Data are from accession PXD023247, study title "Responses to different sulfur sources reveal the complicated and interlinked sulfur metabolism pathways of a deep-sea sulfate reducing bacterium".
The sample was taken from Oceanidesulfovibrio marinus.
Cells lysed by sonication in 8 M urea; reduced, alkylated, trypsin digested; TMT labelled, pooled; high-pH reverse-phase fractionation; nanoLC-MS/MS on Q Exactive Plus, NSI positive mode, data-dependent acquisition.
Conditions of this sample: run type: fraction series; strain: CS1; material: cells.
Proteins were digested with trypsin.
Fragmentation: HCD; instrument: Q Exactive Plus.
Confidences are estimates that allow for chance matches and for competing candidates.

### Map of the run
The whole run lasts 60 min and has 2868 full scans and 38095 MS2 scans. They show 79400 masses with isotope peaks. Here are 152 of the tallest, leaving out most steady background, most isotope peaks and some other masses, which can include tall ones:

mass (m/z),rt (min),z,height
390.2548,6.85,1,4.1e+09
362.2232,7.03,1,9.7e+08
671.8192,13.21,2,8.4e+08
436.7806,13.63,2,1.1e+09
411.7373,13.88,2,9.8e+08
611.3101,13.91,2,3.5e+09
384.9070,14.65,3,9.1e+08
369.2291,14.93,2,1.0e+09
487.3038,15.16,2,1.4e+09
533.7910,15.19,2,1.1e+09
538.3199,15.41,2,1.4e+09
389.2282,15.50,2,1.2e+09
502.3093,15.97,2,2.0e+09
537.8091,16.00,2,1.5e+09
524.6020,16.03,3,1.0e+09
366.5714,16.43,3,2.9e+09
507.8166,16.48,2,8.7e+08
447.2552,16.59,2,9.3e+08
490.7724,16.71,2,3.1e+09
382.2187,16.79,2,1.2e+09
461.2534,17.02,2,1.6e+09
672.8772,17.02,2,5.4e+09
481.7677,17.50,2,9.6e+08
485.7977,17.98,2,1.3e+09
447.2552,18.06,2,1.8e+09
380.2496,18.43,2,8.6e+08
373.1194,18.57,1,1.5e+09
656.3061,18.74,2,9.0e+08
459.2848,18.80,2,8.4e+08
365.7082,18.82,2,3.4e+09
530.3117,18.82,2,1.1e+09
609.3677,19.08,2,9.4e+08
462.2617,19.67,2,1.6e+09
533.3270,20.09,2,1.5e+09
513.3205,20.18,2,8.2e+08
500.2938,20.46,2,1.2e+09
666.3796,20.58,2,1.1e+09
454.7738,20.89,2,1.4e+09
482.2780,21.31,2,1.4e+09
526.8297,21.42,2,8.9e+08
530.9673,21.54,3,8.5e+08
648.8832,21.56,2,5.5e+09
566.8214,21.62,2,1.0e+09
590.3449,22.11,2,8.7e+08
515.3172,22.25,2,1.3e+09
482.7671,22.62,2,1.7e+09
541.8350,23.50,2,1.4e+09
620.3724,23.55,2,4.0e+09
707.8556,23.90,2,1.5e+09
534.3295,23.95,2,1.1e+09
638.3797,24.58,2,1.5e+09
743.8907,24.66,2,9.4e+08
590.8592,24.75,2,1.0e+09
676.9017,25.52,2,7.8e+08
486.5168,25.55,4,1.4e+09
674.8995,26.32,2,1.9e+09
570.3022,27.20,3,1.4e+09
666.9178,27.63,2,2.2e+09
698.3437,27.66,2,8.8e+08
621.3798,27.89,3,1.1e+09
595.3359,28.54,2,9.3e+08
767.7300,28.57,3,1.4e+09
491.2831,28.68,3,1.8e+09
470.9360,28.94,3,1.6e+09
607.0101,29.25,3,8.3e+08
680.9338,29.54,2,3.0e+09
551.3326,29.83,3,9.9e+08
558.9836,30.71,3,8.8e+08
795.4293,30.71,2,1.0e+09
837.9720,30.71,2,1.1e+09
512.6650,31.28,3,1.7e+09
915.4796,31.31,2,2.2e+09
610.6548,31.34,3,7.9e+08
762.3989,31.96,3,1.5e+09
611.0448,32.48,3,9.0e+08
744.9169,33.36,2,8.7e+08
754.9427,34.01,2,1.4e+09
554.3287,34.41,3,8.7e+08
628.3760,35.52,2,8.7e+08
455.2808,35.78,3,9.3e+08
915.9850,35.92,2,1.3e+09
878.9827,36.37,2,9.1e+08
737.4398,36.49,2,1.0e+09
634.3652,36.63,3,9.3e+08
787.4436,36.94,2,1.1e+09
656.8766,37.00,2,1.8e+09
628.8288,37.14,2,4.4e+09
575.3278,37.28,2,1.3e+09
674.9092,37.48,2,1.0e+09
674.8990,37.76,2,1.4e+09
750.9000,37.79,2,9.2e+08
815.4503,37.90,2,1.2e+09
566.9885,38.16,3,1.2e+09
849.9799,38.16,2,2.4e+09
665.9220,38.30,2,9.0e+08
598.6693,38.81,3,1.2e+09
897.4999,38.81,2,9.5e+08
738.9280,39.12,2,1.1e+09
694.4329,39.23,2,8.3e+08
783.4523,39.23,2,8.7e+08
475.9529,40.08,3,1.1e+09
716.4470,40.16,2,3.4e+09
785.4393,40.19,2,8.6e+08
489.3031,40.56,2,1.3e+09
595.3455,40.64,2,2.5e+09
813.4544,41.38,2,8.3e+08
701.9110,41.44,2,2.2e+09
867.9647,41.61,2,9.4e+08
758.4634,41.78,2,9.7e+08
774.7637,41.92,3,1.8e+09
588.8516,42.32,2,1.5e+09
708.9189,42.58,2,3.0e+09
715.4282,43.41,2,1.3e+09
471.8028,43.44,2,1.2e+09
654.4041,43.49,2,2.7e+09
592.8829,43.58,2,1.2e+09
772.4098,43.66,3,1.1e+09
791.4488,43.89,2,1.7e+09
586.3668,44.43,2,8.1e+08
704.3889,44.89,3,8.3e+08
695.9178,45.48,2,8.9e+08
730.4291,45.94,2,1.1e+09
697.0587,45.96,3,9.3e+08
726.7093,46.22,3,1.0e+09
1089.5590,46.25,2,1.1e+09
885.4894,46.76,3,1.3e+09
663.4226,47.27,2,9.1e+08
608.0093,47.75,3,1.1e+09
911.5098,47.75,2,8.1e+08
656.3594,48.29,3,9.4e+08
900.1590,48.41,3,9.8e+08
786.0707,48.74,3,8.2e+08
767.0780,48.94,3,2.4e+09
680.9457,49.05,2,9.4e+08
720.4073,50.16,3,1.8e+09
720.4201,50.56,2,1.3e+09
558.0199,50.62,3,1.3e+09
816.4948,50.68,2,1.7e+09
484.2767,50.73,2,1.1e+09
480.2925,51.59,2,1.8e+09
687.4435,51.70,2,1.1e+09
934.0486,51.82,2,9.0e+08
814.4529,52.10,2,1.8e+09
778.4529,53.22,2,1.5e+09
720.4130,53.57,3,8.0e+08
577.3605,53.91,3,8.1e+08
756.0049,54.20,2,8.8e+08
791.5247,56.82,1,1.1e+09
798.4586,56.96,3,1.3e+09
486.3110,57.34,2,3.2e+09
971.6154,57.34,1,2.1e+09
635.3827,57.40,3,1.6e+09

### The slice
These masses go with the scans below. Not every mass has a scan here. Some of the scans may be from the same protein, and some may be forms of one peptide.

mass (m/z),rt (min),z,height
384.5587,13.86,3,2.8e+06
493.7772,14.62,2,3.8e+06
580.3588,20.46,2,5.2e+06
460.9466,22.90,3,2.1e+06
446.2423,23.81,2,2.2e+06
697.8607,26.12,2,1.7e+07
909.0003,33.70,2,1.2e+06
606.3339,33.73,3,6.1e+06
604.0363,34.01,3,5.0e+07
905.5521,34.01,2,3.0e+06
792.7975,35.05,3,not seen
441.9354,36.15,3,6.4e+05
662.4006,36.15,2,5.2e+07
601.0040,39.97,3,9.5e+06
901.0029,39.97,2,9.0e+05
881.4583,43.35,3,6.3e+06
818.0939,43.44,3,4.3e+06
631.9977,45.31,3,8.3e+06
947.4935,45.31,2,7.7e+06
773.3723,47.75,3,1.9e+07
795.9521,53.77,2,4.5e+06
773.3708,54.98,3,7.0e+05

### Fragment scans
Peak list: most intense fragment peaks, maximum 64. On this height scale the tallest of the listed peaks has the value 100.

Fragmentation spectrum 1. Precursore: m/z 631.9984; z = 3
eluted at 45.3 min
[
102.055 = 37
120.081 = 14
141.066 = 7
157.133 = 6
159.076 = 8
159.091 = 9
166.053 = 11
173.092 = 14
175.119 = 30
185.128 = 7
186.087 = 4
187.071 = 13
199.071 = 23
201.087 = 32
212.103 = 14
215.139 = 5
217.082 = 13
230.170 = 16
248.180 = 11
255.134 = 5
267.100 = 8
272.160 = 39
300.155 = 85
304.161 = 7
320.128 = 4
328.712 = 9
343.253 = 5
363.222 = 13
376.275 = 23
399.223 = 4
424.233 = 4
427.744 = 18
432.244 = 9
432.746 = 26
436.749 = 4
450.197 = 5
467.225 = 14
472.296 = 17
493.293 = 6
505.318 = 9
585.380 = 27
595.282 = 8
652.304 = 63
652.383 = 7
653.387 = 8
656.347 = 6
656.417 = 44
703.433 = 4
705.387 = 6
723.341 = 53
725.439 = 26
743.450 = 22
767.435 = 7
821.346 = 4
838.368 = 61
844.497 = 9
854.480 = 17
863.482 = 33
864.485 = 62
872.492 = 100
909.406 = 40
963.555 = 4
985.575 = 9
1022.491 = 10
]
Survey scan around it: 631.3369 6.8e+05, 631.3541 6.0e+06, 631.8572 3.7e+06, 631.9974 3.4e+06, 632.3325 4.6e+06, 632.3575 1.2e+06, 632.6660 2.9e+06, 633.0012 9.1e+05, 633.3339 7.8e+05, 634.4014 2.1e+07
Matched peaks:
175.119	y1 +R
304.161	y2 +E
467.225	y3 +Y
595.282	y4 +Q
652.304	y5 +G
723.341	y6 +A
838.368	y7 +D
909.406	y8 +A
1022.491	y9 +L
343.253	b1 +(tmt)-L
472.296	b2 +E
585.380	b3 +L
656.417	b4 +A
743.450	b5 +S
872.492	b6 +E
985.575	b7 +L
450.197	y3-NH3
821.346	y7-NH3
725.439	b5-H2O
854.480	b6-H2O
844.497	a6
141.066	internal AS-H2O
157.133	internal LA-CO
159.076	internal AS
185.128	internal LA
186.087	internal GQ
187.071	internal AD
199.071	internal SE-H2O
217.082	internal SE
272.160	internal LAS
300.155	internal LAD
102.055	imm E
230.170	intact tag
Top hit: (tmt)-LELASELADAGQYER (prob. 99%)
From: Ancillary SecYEG translocon subunit (DQK91_13370, A0A6P1ZG37)

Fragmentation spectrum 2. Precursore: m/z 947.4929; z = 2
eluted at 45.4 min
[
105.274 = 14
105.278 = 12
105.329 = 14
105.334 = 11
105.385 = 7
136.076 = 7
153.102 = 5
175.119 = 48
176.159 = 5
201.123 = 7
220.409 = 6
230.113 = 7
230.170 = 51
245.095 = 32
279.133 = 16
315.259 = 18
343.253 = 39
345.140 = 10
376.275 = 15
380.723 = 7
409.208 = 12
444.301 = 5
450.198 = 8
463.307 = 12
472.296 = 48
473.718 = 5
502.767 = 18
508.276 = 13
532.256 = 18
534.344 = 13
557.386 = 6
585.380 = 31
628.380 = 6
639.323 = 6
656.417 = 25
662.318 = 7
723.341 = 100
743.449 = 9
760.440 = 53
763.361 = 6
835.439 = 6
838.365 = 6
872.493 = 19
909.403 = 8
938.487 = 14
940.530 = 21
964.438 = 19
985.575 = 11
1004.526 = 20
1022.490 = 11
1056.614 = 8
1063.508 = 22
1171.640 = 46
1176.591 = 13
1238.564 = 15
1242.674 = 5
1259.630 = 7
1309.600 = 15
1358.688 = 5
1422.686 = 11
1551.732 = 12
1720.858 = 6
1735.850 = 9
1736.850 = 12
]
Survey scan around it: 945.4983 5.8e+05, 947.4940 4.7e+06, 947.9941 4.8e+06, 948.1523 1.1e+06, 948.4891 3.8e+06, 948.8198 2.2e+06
Same neutral mass as scan 1, in a different charge state and at about the same time. Recurring here: scan 1's b5, b6, b7, y1, y6, y7, y8 and y9.
Matched peaks:
175.119	y1 +R
723.341	y6
838.365	y7 +D
909.403	y8 +A
1022.490	y9 +L
1238.564	y11 +SE
1309.600	y12 +A
1422.686	y13 +L
1551.732	y14 +E
343.253	b1 +(tmt)-L
472.296	b2 +E
585.380	b3 +L
656.417	b4 +A
743.449	b5 +S
872.493	b6 +E
985.575	b7 +L
1056.614	b8 +A
1171.640	b9 +D
1242.674	b10 +A
450.198	y3-NH3
315.259	a1
444.301	a2
557.386	a3
938.487	precursor-H2O^2+
136.076	imm Y
230.170	intact tag
Top hit: (tmt)-LELASELADAGQYER (prob. 99%)
From: Ancillary SecYEG translocon subunit (DQK91_13370, A0A6P1ZG37)

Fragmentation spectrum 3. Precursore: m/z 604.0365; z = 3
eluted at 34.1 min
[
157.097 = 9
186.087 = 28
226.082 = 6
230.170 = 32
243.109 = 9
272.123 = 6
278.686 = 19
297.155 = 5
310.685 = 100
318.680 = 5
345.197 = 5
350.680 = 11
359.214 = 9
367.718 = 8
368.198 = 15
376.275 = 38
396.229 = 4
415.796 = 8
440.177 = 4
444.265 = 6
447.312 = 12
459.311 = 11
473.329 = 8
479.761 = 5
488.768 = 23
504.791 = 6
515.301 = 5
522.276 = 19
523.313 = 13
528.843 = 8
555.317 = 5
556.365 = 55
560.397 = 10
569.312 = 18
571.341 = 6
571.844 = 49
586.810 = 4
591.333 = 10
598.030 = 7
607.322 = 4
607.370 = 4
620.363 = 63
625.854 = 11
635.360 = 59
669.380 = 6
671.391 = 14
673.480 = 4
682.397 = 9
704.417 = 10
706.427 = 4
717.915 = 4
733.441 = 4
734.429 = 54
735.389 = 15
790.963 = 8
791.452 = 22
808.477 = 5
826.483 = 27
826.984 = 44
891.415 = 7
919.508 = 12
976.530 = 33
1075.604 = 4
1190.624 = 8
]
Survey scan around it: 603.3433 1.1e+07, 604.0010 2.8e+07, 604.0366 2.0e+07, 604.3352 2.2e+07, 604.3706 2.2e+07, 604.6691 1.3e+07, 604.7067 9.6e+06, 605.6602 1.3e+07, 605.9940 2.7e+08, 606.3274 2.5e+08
Matched peaks:
376.275	y1 +K(tmt)
447.312	y2 +A
560.397	y3 +L
673.480	y4 +I
359.214	b1 +(tmt)-E
504.791	b4^2+ +K(tmt)YE
569.312	b5^2+ +E
625.854	b6^2+ +I
682.397	b7^2+ +L
717.915	b8^2+ +A
598.030	precursor-H2O^3+
230.170	intact tag
Top hit: (tmt)-EK(tmt)YEEILAK(tmt) (prob. 90%)
From: Universal stress protein (DQK91_10555, A0A6P1ZHB9)
Likely interfering peptide: (tmt)-EYLVGQGVDPM(ox)K(tmt) (3+), giving b2 522.276, y2 523.313, y3 620.363, b3 635.360, b4 734.429, y4 735.389, b5 791.452, b6 919.508, b7 976.530, b8 1075.604, b9 1190.624

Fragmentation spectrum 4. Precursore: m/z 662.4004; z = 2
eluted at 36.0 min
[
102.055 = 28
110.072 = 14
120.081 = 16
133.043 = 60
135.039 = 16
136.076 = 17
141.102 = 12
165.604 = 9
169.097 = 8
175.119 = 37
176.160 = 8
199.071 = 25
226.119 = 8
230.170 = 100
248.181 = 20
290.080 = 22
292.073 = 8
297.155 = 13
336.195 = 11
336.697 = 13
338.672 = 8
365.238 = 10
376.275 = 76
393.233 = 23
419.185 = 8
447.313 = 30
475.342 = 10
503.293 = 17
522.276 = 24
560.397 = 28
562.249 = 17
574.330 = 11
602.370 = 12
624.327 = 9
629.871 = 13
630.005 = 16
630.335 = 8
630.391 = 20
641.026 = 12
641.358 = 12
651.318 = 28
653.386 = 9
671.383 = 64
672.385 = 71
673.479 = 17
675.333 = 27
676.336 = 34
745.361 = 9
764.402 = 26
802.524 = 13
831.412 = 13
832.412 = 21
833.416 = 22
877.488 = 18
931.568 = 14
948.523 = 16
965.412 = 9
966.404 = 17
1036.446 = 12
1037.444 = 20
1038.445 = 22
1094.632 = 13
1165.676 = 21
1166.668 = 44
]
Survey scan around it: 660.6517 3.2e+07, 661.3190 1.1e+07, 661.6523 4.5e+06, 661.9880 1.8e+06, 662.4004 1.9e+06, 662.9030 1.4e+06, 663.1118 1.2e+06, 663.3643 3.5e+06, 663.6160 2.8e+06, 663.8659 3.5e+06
Compared with scan 3, the neutral mass is about 486.30 Da lighter. Recurring here: that scan's y1, y2, y3 and y4.
Matched peaks:
376.275	y1 +K(tmt)
447.313	y2 +A
560.397	y3 +L
673.479	y4 +I
802.524	y5 +E
931.568	y6 +E
393.233	b1 +(tmt)-Y
522.276	b2 +E
651.318	b3 +E
764.402	b4 +I
877.488	b5 +L
948.523	b6 +A
365.238	a1
102.055	imm E
136.076	imm Y
230.170	intact tag
Top hit: (tmt)-YEEILAK(tmt) (prob. 99%)
From: Universal stress protein (DQK91_10555, A0A6P1ZHB9)

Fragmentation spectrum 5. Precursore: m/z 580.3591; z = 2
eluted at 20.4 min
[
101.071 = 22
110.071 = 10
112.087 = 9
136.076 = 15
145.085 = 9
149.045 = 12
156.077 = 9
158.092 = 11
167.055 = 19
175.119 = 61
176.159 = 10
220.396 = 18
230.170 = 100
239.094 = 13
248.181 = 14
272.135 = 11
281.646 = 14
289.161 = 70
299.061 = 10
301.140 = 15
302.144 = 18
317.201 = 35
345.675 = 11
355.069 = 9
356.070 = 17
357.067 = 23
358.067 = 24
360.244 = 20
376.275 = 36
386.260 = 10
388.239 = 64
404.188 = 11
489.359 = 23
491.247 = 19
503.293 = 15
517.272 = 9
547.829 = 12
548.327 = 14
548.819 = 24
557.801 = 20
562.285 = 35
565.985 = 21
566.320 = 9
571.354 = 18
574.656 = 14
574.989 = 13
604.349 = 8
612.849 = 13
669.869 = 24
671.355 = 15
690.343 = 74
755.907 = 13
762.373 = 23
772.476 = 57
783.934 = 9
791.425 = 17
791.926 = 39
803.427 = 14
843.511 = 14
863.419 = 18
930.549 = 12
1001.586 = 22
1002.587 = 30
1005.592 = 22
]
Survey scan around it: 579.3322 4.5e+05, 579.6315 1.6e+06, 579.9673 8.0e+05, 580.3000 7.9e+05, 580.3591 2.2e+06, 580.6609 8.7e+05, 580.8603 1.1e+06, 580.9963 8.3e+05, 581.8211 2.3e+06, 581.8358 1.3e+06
Matched peaks:
376.275	y1 +K(tmt)
489.359	y2 +L
772.476	y5 +PGE
843.511	y6 +A
317.201	b1 +(tmt)-S
388.239	b2 +A
671.355	b5 +PGE
360.244	a2
571.354	precursor-H2O^2+
230.170	intact tag
Top hit: (tmt)-SAPGELK(tmt) (prob. 80%) / other (prob. 20%)
From: Ancillary SecYEG translocon subunit (DQK91_13370, A0A6P1ZG37), if the peptide is right
Likely interfering peptide: (tmt)-C(cam)TAQLATGSTIDNR (3+), giving y1 175.119, y2 289.161, y3 404.188, b2 491.247, y4 517.272, b3 562.285, b4 690.343, y7 762.373, b5 803.427, y8 863.419

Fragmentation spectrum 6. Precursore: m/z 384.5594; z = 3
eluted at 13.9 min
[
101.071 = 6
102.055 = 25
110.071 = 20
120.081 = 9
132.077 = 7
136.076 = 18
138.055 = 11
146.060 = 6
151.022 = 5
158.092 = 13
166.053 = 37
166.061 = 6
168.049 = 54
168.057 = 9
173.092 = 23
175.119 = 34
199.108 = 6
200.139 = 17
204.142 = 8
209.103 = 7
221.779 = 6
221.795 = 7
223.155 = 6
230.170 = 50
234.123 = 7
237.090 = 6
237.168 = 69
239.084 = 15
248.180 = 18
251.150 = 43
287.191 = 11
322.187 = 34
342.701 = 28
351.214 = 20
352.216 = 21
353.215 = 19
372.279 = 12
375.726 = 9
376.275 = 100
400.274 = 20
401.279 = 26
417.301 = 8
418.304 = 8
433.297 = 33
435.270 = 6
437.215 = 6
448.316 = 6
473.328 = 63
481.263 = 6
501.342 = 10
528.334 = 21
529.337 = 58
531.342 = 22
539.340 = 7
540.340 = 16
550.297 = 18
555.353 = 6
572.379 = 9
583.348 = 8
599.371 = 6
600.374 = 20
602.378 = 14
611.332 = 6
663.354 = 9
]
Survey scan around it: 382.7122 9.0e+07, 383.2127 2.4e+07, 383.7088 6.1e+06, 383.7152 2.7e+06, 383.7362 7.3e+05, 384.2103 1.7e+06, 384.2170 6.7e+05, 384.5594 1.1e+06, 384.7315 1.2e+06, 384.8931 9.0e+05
Matched peaks:
376.275	y1 +K(tmt)
473.328	y2 +P
237.168	y2^2+
251.150	b2 +LH
322.187	b3 +A
435.270	b4 +I
550.297	b5 +D
223.155	a2
437.215	internal HAID
102.055	imm E
110.071	imm H
230.170	intact tag
Top hit: LHAIDEPK(tmt) (prob. 99%)
From: Ferritin (DQK91_21465, A0A6P1ZDQ8)

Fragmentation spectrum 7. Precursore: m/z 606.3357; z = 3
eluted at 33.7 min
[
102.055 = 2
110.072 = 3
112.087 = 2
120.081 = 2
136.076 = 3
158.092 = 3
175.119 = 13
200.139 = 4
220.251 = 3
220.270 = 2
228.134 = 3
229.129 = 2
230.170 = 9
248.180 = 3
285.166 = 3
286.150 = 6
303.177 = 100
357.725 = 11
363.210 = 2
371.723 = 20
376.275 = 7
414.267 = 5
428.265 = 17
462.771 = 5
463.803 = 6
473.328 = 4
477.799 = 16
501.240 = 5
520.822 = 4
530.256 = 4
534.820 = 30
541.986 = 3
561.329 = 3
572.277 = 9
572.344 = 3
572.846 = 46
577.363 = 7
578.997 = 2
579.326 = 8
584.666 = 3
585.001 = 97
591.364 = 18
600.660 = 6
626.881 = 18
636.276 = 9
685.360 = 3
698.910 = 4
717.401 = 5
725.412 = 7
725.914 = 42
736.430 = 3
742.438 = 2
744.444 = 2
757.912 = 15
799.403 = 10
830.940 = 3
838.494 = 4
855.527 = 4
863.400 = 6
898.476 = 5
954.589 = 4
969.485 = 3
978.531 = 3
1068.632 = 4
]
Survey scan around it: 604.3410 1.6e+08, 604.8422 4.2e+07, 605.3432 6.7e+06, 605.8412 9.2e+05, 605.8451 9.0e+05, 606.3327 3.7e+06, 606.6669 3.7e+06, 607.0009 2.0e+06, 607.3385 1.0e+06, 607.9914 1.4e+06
Matched peaks:
175.119	y1 +R
303.177	y2 +Q
636.276	y5 +AM(ox)D
863.400	y7 +NL
742.438	b4
371.723	b4^2+
855.527	b5 +L
428.265	b5^2+
954.589	b6 +V
477.799	b6^2+
1068.632	b7 +N
534.820	b7^2+
591.364	b8^2+ +L
626.881	b9^2+ +A
757.912	b11^2+ +M(ox)D
158.092	y1-NH3
285.166	y2-H2O
286.150	y2-NH3
501.240	y4-CH4SO
572.277	y5-CH4SO
685.360	y6-CH4SO
799.403	y7-CH4SO
898.476	y8-CH4SO
725.412	b4-NH3
363.210	b4-NH3^2+
838.494	b5-NH3
585.001	precursor-CH4SO^3+
600.660	precursor-NH3^3+
200.139	internal IN-CO
228.134	internal IN
102.055	imm E
112.087	imm R-NH3
230.170	intact tag
Top hit: (tmt)-RINELVNLAM(ox)DQR (prob. 99%)
From: Ferritin (DQK91_21465, A0A6P1ZDQ8)

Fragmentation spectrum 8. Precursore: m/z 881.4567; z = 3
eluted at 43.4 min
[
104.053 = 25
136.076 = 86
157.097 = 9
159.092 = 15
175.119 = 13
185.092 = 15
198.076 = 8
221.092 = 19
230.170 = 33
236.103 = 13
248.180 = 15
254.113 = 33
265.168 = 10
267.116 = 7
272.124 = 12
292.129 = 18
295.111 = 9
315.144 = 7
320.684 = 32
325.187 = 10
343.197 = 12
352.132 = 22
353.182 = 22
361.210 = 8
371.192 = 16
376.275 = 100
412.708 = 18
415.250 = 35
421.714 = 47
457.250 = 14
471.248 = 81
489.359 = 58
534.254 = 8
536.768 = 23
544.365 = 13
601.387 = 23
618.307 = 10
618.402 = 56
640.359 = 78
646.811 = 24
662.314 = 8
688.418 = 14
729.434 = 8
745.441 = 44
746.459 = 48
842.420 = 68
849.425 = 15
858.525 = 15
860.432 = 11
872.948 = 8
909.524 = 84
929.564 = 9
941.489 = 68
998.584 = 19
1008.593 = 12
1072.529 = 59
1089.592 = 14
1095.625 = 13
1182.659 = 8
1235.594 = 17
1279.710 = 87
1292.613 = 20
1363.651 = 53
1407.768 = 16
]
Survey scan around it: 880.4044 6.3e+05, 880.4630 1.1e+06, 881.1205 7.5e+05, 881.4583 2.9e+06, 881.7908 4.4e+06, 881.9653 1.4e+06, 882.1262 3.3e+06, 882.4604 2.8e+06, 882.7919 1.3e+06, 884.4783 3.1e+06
Matched peaks:
376.275	y1 +K(tmt)
489.359	y2 +L
618.402	y3 +E
746.459	y4 +Q
909.524	y5 +Y
1008.593	y6 +V
1095.625	y7 +S
1182.659	y8 +S
1279.710	y9 +P
1407.768	y11 +GA
415.250	b2 +(tmt)-AN
640.359	b4 +PQ
842.420	b6 +SD
941.489	b7 +V
1072.529	b8 +M
1235.594	b9 +Y
1292.613	b10 +G
1363.651	b11 +A
729.434	y4-NH3
157.097	internal PS-CO
185.092	internal PS
221.092	internal YG
254.113	internal PSS-H2O
267.116	internal MY-CO
272.124	internal PSS
292.129	internal YQ
295.111	internal MY
352.132	internal MYG
353.182	internal QEL-H2O
371.192	internal QEL
534.254	internal YQEL
662.314	internal PSSVYQ
104.053	imm M
136.076	imm Y
230.170	intact tag
Top hit: (tmt)-ANPQSDVMYGAPSSVYQELK(tmt) (prob. 99%)
From: Extracellular solute-binding protein (E8L03_03190, A0ABX6NDW9)

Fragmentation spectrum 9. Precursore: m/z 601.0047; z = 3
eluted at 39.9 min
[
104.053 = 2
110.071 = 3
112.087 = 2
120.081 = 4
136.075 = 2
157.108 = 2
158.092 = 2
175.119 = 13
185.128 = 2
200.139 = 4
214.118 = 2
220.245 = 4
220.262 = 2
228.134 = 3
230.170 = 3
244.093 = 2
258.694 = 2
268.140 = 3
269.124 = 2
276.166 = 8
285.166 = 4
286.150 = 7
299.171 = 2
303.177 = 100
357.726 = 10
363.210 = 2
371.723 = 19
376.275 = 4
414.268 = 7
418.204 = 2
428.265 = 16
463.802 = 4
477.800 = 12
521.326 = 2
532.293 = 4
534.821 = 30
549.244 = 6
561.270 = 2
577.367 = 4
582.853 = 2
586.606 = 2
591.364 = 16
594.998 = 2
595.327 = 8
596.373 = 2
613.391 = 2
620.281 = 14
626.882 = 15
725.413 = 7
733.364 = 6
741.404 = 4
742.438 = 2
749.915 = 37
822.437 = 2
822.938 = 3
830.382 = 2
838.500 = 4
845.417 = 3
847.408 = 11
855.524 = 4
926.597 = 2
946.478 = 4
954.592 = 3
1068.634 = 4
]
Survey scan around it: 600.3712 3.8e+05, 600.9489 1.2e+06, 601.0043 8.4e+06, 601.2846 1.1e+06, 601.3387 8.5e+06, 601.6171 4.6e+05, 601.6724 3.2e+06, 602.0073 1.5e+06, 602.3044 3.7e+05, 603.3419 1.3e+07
Relative to scan 7, this peptide measures about 15.99 Da lighter. Shared peaks include that scan's b6, b6^2+, b7, b7^2+, b8^2+, b9^2+, y1 and y2. Moved by the same mass, divided by the ion's charge: that scan's b11^2+ to 749.915, y5 to 620.281, y7 to 847.408.
Matched peaks:
175.119	y1 +R
303.177	y2 +Q
418.204	y3 +D
549.244	y4 +M
620.281	y5 +A
733.364	y6 +L
847.408	y7 +N
946.478	y8 +V
613.391	b3 +(tmt)-RIN
742.438	b4 +E
371.723	b4^2+
855.524	b5 +L
428.265	b5^2+
954.592	b6 +V
477.800	b6^2+
1068.634	b7 +N
534.821	b7^2+
591.364	b8^2+ +L
626.882	b9^2+ +A
749.915	b11^2+ +MD
157.108	y1-H2O
158.092	y1-NH3
285.166	y2-H2O
286.150	y2-NH3
830.382	y7-NH3
596.373	b3-NH3
725.413	b4-NH3
363.210	b4-NH3^2+
838.500	b5-NH3
582.853	b8-NH3^2+
741.404	b11-NH3^2+
926.597	a6
594.998	precursor-H2O^3+
595.327	precursor-NH3^3+
185.128	internal LA
200.139	internal IN-CO
214.118	internal VN
228.134	internal IN
244.093	internal NE
299.171	internal NLA
104.053	imm M
112.087	imm R-NH3
230.170	intact tag
Top hit: (tmt)-RINELVNLAMDQR (prob. 99%)
From: Ferritin (DQK91_21465, A0A6P1ZDQ8)

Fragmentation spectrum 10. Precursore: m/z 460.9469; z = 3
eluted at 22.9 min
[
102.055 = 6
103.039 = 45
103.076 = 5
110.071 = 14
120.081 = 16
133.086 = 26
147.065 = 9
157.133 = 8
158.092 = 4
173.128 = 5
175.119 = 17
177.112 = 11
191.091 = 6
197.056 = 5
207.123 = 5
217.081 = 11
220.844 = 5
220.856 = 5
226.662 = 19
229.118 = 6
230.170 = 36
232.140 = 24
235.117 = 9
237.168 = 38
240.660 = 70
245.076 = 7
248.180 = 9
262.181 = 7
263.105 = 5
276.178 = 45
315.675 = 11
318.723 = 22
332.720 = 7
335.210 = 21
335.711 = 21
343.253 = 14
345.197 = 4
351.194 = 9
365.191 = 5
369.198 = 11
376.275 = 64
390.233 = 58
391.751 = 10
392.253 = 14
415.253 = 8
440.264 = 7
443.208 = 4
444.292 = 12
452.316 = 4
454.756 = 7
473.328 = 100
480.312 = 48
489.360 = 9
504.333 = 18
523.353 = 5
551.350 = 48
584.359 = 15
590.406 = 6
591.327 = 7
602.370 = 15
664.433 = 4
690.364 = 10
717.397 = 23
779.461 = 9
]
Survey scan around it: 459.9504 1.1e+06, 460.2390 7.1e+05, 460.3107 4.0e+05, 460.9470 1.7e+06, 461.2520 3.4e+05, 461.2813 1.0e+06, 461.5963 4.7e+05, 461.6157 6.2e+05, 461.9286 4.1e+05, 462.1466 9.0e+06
Relative to scan 6, this peptide measures about 229.16 Da heavier. Shared peaks include scan 6's y1, y2 and y2^2+. Shifted by that mass: scan 6's b2 to 480.312, b3 to 551.350, b4 to 664.433, b5 to 779.461.
Matched peaks:
376.275	y1 +K(tmt)
473.328	y2 +P
237.168	y2^2+
602.370	y3 +E
717.397	y4 +D
343.253	b1 +(tmt)-L
480.312	b2 +H
240.660	b2^2+
551.350	b3 +A
276.178	b3^2+
664.433	b4 +I
332.720	b4^2+
779.461	b5 +D
390.233	b5^2+
454.756	b6^2+ +E
584.359	y3-H2O
452.316	a2
523.353	a3
217.081	internal DE-CO
229.118	internal ID
245.076	internal DE
102.055	imm E
110.071	imm H
230.170	intact tag
Top hit: (tmt)-LHAIDEPK(tmt) (prob. 99%)
From: Ferritin (DQK91_21465, A0A6P1ZDQ8)

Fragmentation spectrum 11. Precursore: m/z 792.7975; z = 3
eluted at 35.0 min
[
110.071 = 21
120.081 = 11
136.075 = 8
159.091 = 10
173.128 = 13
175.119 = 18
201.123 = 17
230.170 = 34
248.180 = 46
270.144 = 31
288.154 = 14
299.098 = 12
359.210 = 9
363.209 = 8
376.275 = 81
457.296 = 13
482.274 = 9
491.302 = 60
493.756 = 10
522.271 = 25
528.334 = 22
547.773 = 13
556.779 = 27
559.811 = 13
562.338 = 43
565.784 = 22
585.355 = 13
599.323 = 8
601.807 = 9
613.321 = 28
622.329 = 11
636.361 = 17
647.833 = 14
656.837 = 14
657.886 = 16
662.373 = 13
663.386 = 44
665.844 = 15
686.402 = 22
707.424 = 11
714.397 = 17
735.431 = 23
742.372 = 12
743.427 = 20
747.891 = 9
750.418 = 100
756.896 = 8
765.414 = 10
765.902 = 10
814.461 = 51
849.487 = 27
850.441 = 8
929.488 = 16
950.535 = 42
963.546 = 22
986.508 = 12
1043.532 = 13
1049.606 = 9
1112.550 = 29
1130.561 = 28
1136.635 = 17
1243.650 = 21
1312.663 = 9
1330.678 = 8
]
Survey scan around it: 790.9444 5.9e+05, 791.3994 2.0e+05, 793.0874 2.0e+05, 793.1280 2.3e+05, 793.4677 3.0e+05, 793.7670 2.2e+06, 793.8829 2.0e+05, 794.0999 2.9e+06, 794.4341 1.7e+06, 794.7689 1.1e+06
Matched peaks: none made
Top hit: none found

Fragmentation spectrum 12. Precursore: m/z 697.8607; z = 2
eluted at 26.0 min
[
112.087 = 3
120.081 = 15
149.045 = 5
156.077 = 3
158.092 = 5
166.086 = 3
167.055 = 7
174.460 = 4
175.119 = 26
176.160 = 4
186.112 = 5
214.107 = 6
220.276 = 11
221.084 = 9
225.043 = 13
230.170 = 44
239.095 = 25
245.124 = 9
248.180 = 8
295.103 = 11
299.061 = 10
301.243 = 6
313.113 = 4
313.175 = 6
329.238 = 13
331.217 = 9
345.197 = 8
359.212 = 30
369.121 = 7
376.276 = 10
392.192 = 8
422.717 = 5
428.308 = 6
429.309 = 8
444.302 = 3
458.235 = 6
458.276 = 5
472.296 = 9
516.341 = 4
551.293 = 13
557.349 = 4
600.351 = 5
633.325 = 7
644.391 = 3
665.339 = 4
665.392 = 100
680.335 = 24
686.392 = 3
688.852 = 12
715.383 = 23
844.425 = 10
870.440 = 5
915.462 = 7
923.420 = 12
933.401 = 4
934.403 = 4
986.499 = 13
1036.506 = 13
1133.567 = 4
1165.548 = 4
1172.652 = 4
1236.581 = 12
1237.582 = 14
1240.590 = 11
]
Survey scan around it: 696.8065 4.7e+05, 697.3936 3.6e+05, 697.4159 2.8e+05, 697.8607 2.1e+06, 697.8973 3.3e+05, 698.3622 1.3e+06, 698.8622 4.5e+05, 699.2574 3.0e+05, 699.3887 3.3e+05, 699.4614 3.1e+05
Matched peaks:
175.119	y1 +R
551.293	y5
680.335	y6 +E
923.420	y9 +GAD
1036.506	y10 +I
359.212	b1 +(tmt)-E
472.296	b2 +I
600.351	b4 +GA
715.383	b5 +D
844.425	b6 +E
915.462	b7 +A
986.499	b8 +A
1133.567	b9 +F
158.092	y1-NH3
245.124	y2-NH3
392.192	y3-NH3
331.217	a1
444.302	a2
688.852	precursor-H2O^2+
112.087	imm R-NH3
120.081	imm F
230.170	intact tag
Top hit: (tmt)-EIGADEAAFSR (prob. 99%)
From: histidine kinase (E8L03_03605, A0ABX6NCU8)

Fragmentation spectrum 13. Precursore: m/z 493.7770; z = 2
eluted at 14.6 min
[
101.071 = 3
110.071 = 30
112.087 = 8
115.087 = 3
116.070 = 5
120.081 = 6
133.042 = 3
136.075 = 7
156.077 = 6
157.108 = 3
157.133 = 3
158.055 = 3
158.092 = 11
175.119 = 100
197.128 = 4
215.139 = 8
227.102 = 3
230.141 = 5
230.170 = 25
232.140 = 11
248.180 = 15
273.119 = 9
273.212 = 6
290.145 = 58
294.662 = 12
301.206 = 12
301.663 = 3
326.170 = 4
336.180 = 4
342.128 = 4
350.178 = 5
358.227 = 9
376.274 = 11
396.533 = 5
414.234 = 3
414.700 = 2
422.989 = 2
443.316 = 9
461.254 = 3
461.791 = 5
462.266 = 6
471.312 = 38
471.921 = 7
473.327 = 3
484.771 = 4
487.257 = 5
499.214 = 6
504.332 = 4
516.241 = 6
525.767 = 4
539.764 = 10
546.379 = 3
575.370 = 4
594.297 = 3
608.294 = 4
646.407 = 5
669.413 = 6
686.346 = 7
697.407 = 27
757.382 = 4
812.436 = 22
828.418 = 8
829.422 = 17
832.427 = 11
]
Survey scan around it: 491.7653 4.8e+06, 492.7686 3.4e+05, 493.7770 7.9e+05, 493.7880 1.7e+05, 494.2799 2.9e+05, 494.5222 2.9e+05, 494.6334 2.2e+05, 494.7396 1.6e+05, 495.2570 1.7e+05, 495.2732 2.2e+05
Matched peaks:
175.119	y1 +R
290.145	y2 +D
516.241	y4 +PE
686.346	y6 +GL
301.206	b1 +(tmt)-A
358.227	b2 +G
471.312	b3 +L
697.407	b5 +PE
812.436	b6 +D
157.108	y1-H2O
158.092	y1-NH3
273.119	y2-NH3
499.214	y4-NH3
273.212	a1
443.316	a3
669.413	a5
484.771	precursor-H2O^2+
227.102	internal PE
342.128	internal PED
112.087	imm R-NH3
230.170	intact tag
Top hit: (tmt)-AGLPEDR (prob. 60%) / other (prob. 40%)
From: Dihydropteroate synthase (folP, A0ABX6NDA0), if the peptide is right

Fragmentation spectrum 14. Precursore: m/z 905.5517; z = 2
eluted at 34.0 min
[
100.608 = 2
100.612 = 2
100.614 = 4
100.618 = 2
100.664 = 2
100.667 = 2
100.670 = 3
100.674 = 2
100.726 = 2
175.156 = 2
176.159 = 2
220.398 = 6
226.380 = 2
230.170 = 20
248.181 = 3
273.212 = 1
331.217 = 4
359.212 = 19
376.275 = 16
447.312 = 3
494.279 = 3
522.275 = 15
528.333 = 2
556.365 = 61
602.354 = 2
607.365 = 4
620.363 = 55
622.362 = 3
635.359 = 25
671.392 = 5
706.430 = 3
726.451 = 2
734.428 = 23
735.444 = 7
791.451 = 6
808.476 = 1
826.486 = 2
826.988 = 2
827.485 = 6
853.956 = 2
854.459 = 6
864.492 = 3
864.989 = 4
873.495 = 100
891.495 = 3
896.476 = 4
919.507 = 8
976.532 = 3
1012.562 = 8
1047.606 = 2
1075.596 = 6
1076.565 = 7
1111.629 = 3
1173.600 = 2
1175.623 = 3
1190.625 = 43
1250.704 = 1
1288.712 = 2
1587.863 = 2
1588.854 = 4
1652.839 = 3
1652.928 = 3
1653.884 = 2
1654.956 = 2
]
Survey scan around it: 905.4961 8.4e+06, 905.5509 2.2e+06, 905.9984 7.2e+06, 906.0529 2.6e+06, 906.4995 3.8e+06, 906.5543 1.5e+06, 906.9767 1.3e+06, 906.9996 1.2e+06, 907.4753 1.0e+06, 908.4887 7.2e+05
Same neutral mass as scan 3, at another charge and at about the same time. Recurring here: scan 3's b1, y1 and y2.
Matched peaks:
376.275	y1 +K(tmt)
447.312	y2 +A
726.451	y8^2+
359.212	b1 +(tmt)-E
1250.704	b6
331.217	a1
230.170	intact tag
Top hit: (tmt)-EK(tmt)YEEILAK(tmt) (prob. 85%) / other (prob. 15%)
From: Universal stress protein (DQK91_10555, A0A6P1ZHB9)
Likely interfering peptide: (tmt)-EYLVGQGVDPM(ox)K(tmt) (2+), giving b2 522.275, y3 620.363, b3 635.359, b4 734.428, b5 791.451, b6 919.507, b7 976.532, b8 1075.596, y8 1076.565, y9 1175.623, b9 1190.625, y10 1288.712

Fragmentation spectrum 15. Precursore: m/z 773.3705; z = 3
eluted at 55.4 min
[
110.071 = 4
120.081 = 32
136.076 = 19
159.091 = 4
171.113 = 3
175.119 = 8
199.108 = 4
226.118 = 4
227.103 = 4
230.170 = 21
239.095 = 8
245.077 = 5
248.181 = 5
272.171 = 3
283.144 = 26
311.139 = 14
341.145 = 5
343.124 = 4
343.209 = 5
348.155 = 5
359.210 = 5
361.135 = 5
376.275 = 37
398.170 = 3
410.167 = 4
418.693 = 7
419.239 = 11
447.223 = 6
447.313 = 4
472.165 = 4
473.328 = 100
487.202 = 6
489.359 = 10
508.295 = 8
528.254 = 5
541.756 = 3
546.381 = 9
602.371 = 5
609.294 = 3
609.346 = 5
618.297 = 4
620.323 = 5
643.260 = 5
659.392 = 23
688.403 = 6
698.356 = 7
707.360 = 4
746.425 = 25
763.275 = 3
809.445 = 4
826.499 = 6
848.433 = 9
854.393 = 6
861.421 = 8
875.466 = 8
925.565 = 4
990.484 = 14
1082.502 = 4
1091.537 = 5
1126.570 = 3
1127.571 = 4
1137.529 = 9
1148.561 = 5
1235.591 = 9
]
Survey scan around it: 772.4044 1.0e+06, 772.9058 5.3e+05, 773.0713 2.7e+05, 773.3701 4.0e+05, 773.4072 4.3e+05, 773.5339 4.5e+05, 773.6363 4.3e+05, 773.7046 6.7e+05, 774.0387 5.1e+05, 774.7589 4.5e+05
Matched peaks:
175.119	y1 +R
528.254	y4 +SHE
698.356	y6 +GL
861.421	y7 +Y
1137.529	y9 +FE
620.323	b4
707.360	b5 +S
854.393	b6 +M(ox)
1082.502	b8 +LD
110.071	imm H
120.081	imm F
136.076	imm Y
230.170	intact tag
Top hit: (tmt)-GAFDSM(ox)LDVFEYGLSHER (prob. 99%)
From: Ferritin (DQK91_21465, A0A6P1ZDQ8)

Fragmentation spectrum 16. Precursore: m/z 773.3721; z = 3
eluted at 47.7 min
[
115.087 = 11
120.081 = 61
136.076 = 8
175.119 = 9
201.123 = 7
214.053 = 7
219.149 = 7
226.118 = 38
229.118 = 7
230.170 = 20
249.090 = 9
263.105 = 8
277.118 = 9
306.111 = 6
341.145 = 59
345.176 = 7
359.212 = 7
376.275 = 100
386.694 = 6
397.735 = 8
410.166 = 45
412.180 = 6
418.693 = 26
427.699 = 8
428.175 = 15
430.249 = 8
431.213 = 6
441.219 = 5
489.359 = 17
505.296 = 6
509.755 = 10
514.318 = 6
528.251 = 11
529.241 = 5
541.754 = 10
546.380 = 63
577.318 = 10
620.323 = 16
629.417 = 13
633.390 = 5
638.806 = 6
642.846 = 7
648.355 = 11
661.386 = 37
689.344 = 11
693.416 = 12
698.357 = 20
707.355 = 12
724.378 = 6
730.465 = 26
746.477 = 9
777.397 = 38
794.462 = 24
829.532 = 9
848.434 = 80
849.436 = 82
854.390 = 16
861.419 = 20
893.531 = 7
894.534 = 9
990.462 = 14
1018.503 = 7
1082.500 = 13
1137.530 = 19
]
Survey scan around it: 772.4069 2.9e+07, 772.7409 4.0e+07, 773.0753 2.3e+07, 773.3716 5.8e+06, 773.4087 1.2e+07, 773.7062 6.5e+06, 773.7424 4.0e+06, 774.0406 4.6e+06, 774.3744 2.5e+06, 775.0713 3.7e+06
The same precursor as scan 15, but 8 min earlier. Shared peaks include scan 15's b5, b6, b8, y1, y4, y6, y7 and y9.
Matched peaks:
175.119	y1 +R
441.219	y3 +HE
528.251	y4 +S
698.357	y6 +GL
861.419	y7 +Y
431.213	y7^2+
990.462	y8 +E
1137.530	y9 +F
505.296	b3 +(tmt)-GAF
620.323	b4 +D
707.355	b5 +S
854.390	b6 +M(ox)
1082.500	b8 +LD
689.344	b5-H2O
1018.503	b8-CH4SO
120.081	imm F
136.076	imm Y
230.170	intact tag
Top hit: (tmt)-GAFDSM(ox)LDVFEYGLSHER (prob. 99%)
From: Ferritin (DQK91_21465, A0A6P1ZDQ8)
Likely interfering peptide: (tmt)-EAFAEAPQDSFVTM(ox)GIK(tmt) (3+), giving y1 376.275, b2 430.249, y2 489.359, y3 546.380, b3 577.318, b4 648.355, y4 693.416, b5 777.397, y5 794.462, b6 848.434, y6 893.531

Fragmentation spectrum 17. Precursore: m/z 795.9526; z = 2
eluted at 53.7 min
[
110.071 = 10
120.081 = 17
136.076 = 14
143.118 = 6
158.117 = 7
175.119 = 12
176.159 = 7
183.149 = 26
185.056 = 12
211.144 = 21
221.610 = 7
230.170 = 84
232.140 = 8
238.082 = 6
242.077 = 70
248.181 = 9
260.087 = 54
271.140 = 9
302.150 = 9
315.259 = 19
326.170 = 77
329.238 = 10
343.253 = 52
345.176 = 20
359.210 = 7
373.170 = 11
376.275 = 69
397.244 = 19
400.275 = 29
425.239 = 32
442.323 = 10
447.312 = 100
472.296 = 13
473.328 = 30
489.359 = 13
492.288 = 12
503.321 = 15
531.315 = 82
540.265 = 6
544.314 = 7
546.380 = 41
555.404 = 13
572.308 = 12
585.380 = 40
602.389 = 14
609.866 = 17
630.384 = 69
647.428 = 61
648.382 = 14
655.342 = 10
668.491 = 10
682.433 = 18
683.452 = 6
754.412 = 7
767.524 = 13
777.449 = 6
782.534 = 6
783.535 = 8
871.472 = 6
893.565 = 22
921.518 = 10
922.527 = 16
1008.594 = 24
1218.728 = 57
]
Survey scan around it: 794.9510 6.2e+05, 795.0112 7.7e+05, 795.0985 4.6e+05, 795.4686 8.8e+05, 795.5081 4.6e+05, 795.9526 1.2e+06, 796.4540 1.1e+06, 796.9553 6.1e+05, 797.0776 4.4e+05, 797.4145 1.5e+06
Matched peaks:
376.275	y1 +K(tmt)
447.312	y2 +A
546.380	y3 +V
647.428	y4 +T
893.565	y6 +VF
1008.594	y7 +D
1218.728	y9 +PL
609.866	y9^2+
260.087	b3 +DSG
373.170	b4 +L
185.056	b2-H2O
242.077	b3-H2O
345.176	a4
326.170	internal PLD
425.239	internal PLDV
572.308	internal PLDVF
120.081	imm F
230.170	intact tag
Top hit: DSGLPLDVFTVAK(tmt) (prob. 99%)
From: Universal stress protein (DQK91_10555, A0A6P1ZHB9)

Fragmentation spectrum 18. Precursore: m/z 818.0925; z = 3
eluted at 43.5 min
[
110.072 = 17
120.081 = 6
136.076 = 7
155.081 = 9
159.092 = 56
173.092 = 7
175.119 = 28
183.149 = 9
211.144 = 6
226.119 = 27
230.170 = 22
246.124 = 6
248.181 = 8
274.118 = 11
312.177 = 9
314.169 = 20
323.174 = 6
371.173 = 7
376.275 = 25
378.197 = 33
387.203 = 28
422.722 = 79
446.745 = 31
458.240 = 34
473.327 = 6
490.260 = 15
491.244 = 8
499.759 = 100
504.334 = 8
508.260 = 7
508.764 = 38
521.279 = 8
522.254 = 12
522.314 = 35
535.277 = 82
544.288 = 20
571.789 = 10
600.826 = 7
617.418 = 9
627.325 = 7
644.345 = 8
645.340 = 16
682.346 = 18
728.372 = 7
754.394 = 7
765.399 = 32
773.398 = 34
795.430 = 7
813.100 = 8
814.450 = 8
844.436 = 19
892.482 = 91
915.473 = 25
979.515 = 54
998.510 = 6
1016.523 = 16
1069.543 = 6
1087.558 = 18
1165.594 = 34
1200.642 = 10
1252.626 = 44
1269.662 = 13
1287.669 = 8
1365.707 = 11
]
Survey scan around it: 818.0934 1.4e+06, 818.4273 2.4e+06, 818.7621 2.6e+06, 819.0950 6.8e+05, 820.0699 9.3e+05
Matched peaks:
175.119	y1 +R
312.177	y2 +H
522.314	y4 +PI
682.346	y5 +C(cam)
795.430	y6 +L
892.482	y7 +P
446.745	y7^2+
979.515	y8 +S
490.260	y8^2+
1165.594	y9 +W
1252.626	y10 +S
1365.707	y11 +L
544.288	b3 +(tmt)-ENA
645.340	b4 +T
773.398	b5 +Q
844.436	b6 +A
915.473	b7 +A
1016.523	b8 +T
1087.558	b9 +A
1200.642	b10 +L
1287.669	b11 +S
627.325	b4-H2O
998.510	b8-H2O
1069.543	b9-H2O
1269.662	b11-H2O
155.081	internal AT-H2O
173.092	internal AT
183.149	internal PL-CO
211.144	internal PL
246.124	internal SW-CO
274.118	internal SW
371.173	internal WSP
387.203	internal LSW
458.240	internal ALSW
110.072	imm H
159.092	imm W
230.170	intact tag
Top hit: (tmt)-ENATQAATALSWSPLC(cam)PIHR (prob. 99%)
From: Dihydropteroate synthase (folP, A0ABX6NDA0)

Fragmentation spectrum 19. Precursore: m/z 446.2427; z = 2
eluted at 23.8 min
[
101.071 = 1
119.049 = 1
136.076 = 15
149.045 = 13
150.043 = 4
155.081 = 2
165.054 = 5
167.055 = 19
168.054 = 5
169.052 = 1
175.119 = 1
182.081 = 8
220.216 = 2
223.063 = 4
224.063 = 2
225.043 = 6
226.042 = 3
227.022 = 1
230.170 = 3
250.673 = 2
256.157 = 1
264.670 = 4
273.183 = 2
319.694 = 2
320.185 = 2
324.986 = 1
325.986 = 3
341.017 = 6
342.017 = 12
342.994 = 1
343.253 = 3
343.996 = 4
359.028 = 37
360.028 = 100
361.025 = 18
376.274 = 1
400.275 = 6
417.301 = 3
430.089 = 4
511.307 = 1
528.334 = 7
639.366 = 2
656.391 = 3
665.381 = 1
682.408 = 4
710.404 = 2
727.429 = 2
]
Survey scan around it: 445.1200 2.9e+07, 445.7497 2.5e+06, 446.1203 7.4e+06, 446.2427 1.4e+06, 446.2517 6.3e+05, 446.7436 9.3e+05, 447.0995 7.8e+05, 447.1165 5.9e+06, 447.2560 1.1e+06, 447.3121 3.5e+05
Matched peaks: none made
Top hit: not identified

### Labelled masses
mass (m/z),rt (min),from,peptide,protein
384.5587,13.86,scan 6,LHAIDEPK(tmt),Ferritin (A0A6P1ZDQ8)
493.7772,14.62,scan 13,(tmt)-AGLPEDR (uncertain),"folP, if the peptide is right"
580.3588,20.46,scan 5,(tmt)-SAPGELK(tmt) (uncertain),"Ancillary SecYEG translocon subunit (A0A6P1ZG37), if the peptide is right"
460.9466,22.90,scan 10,(tmt)-LHAIDEPK(tmt),Ferritin (A0A6P1ZDQ8)
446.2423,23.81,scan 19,unlabelled,-
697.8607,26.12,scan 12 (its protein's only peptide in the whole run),(tmt)-EIGADEAAFSR,histidine kinase (A0ABX6NCU8) (rests on one peptide)
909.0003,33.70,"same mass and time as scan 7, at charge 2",(tmt)-RINELVNLAM(ox)DQR,Ferritin (A0A6P1ZDQ8)
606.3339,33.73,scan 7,(tmt)-RINELVNLAM(ox)DQR,Ferritin (A0A6P1ZDQ8)
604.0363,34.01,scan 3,(tmt)-EK(tmt)YEEILAK(tmt),Universal stress protein (A0A6P1ZHB9)
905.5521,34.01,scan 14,(tmt)-EK(tmt)YEEILAK(tmt),Universal stress protein (A0A6P1ZHB9)
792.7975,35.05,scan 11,unlabelled,-
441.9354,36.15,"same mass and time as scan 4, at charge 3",(tmt)-YEEILAK(tmt),Universal stress protein (A0A6P1ZHB9)
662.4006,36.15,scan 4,(tmt)-YEEILAK(tmt),Universal stress protein (A0A6P1ZHB9)
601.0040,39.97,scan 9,(tmt)-RINELVNLAMDQR,Ferritin (A0A6P1ZDQ8)
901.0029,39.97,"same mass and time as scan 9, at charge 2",(tmt)-RINELVNLAMDQR,Ferritin (A0A6P1ZDQ8)
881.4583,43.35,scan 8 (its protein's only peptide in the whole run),(tmt)-ANPQSDVMYGAPSSVYQELK(tmt),Extracellular solute-binding protein (A0ABX6NDW9) (rests on one peptide)
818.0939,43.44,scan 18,(tmt)-ENATQAATALSWSPLC(cam)PIHR,folP
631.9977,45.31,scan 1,(tmt)-LELASELADAGQYER,Ancillary SecYEG translocon subunit (A0A6P1ZG37)
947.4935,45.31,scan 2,(tmt)-LELASELADAGQYER,Ancillary SecYEG translocon subunit (A0A6P1ZG37)
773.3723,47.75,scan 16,(tmt)-GAFDSM(ox)LDVFEYGLSHER,Ferritin (A0A6P1ZDQ8)
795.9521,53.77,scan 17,DSGLPLDVFTVAK(tmt),Universal stress protein (A0A6P1ZHB9)
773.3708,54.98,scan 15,(tmt)-GAFDSM(ox)LDVFEYGLSHER,Ferritin (A0A6P1ZDQ8)

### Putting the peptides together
- Scans 3, 4, 14 and 17: 3 peptides of Universal stress protein (DQK91_10555, A0A6P1ZHB9). These scans cover residues 173-185 and 190-198 of its 285 residues.
- Scans 6, 7, 9, 10, 15 and 16: 3 peptides of Ferritin (DQK91_21465, A0A6P1ZDQ8). These scans cover residues 70-95 and 100-112 of its 168 residues.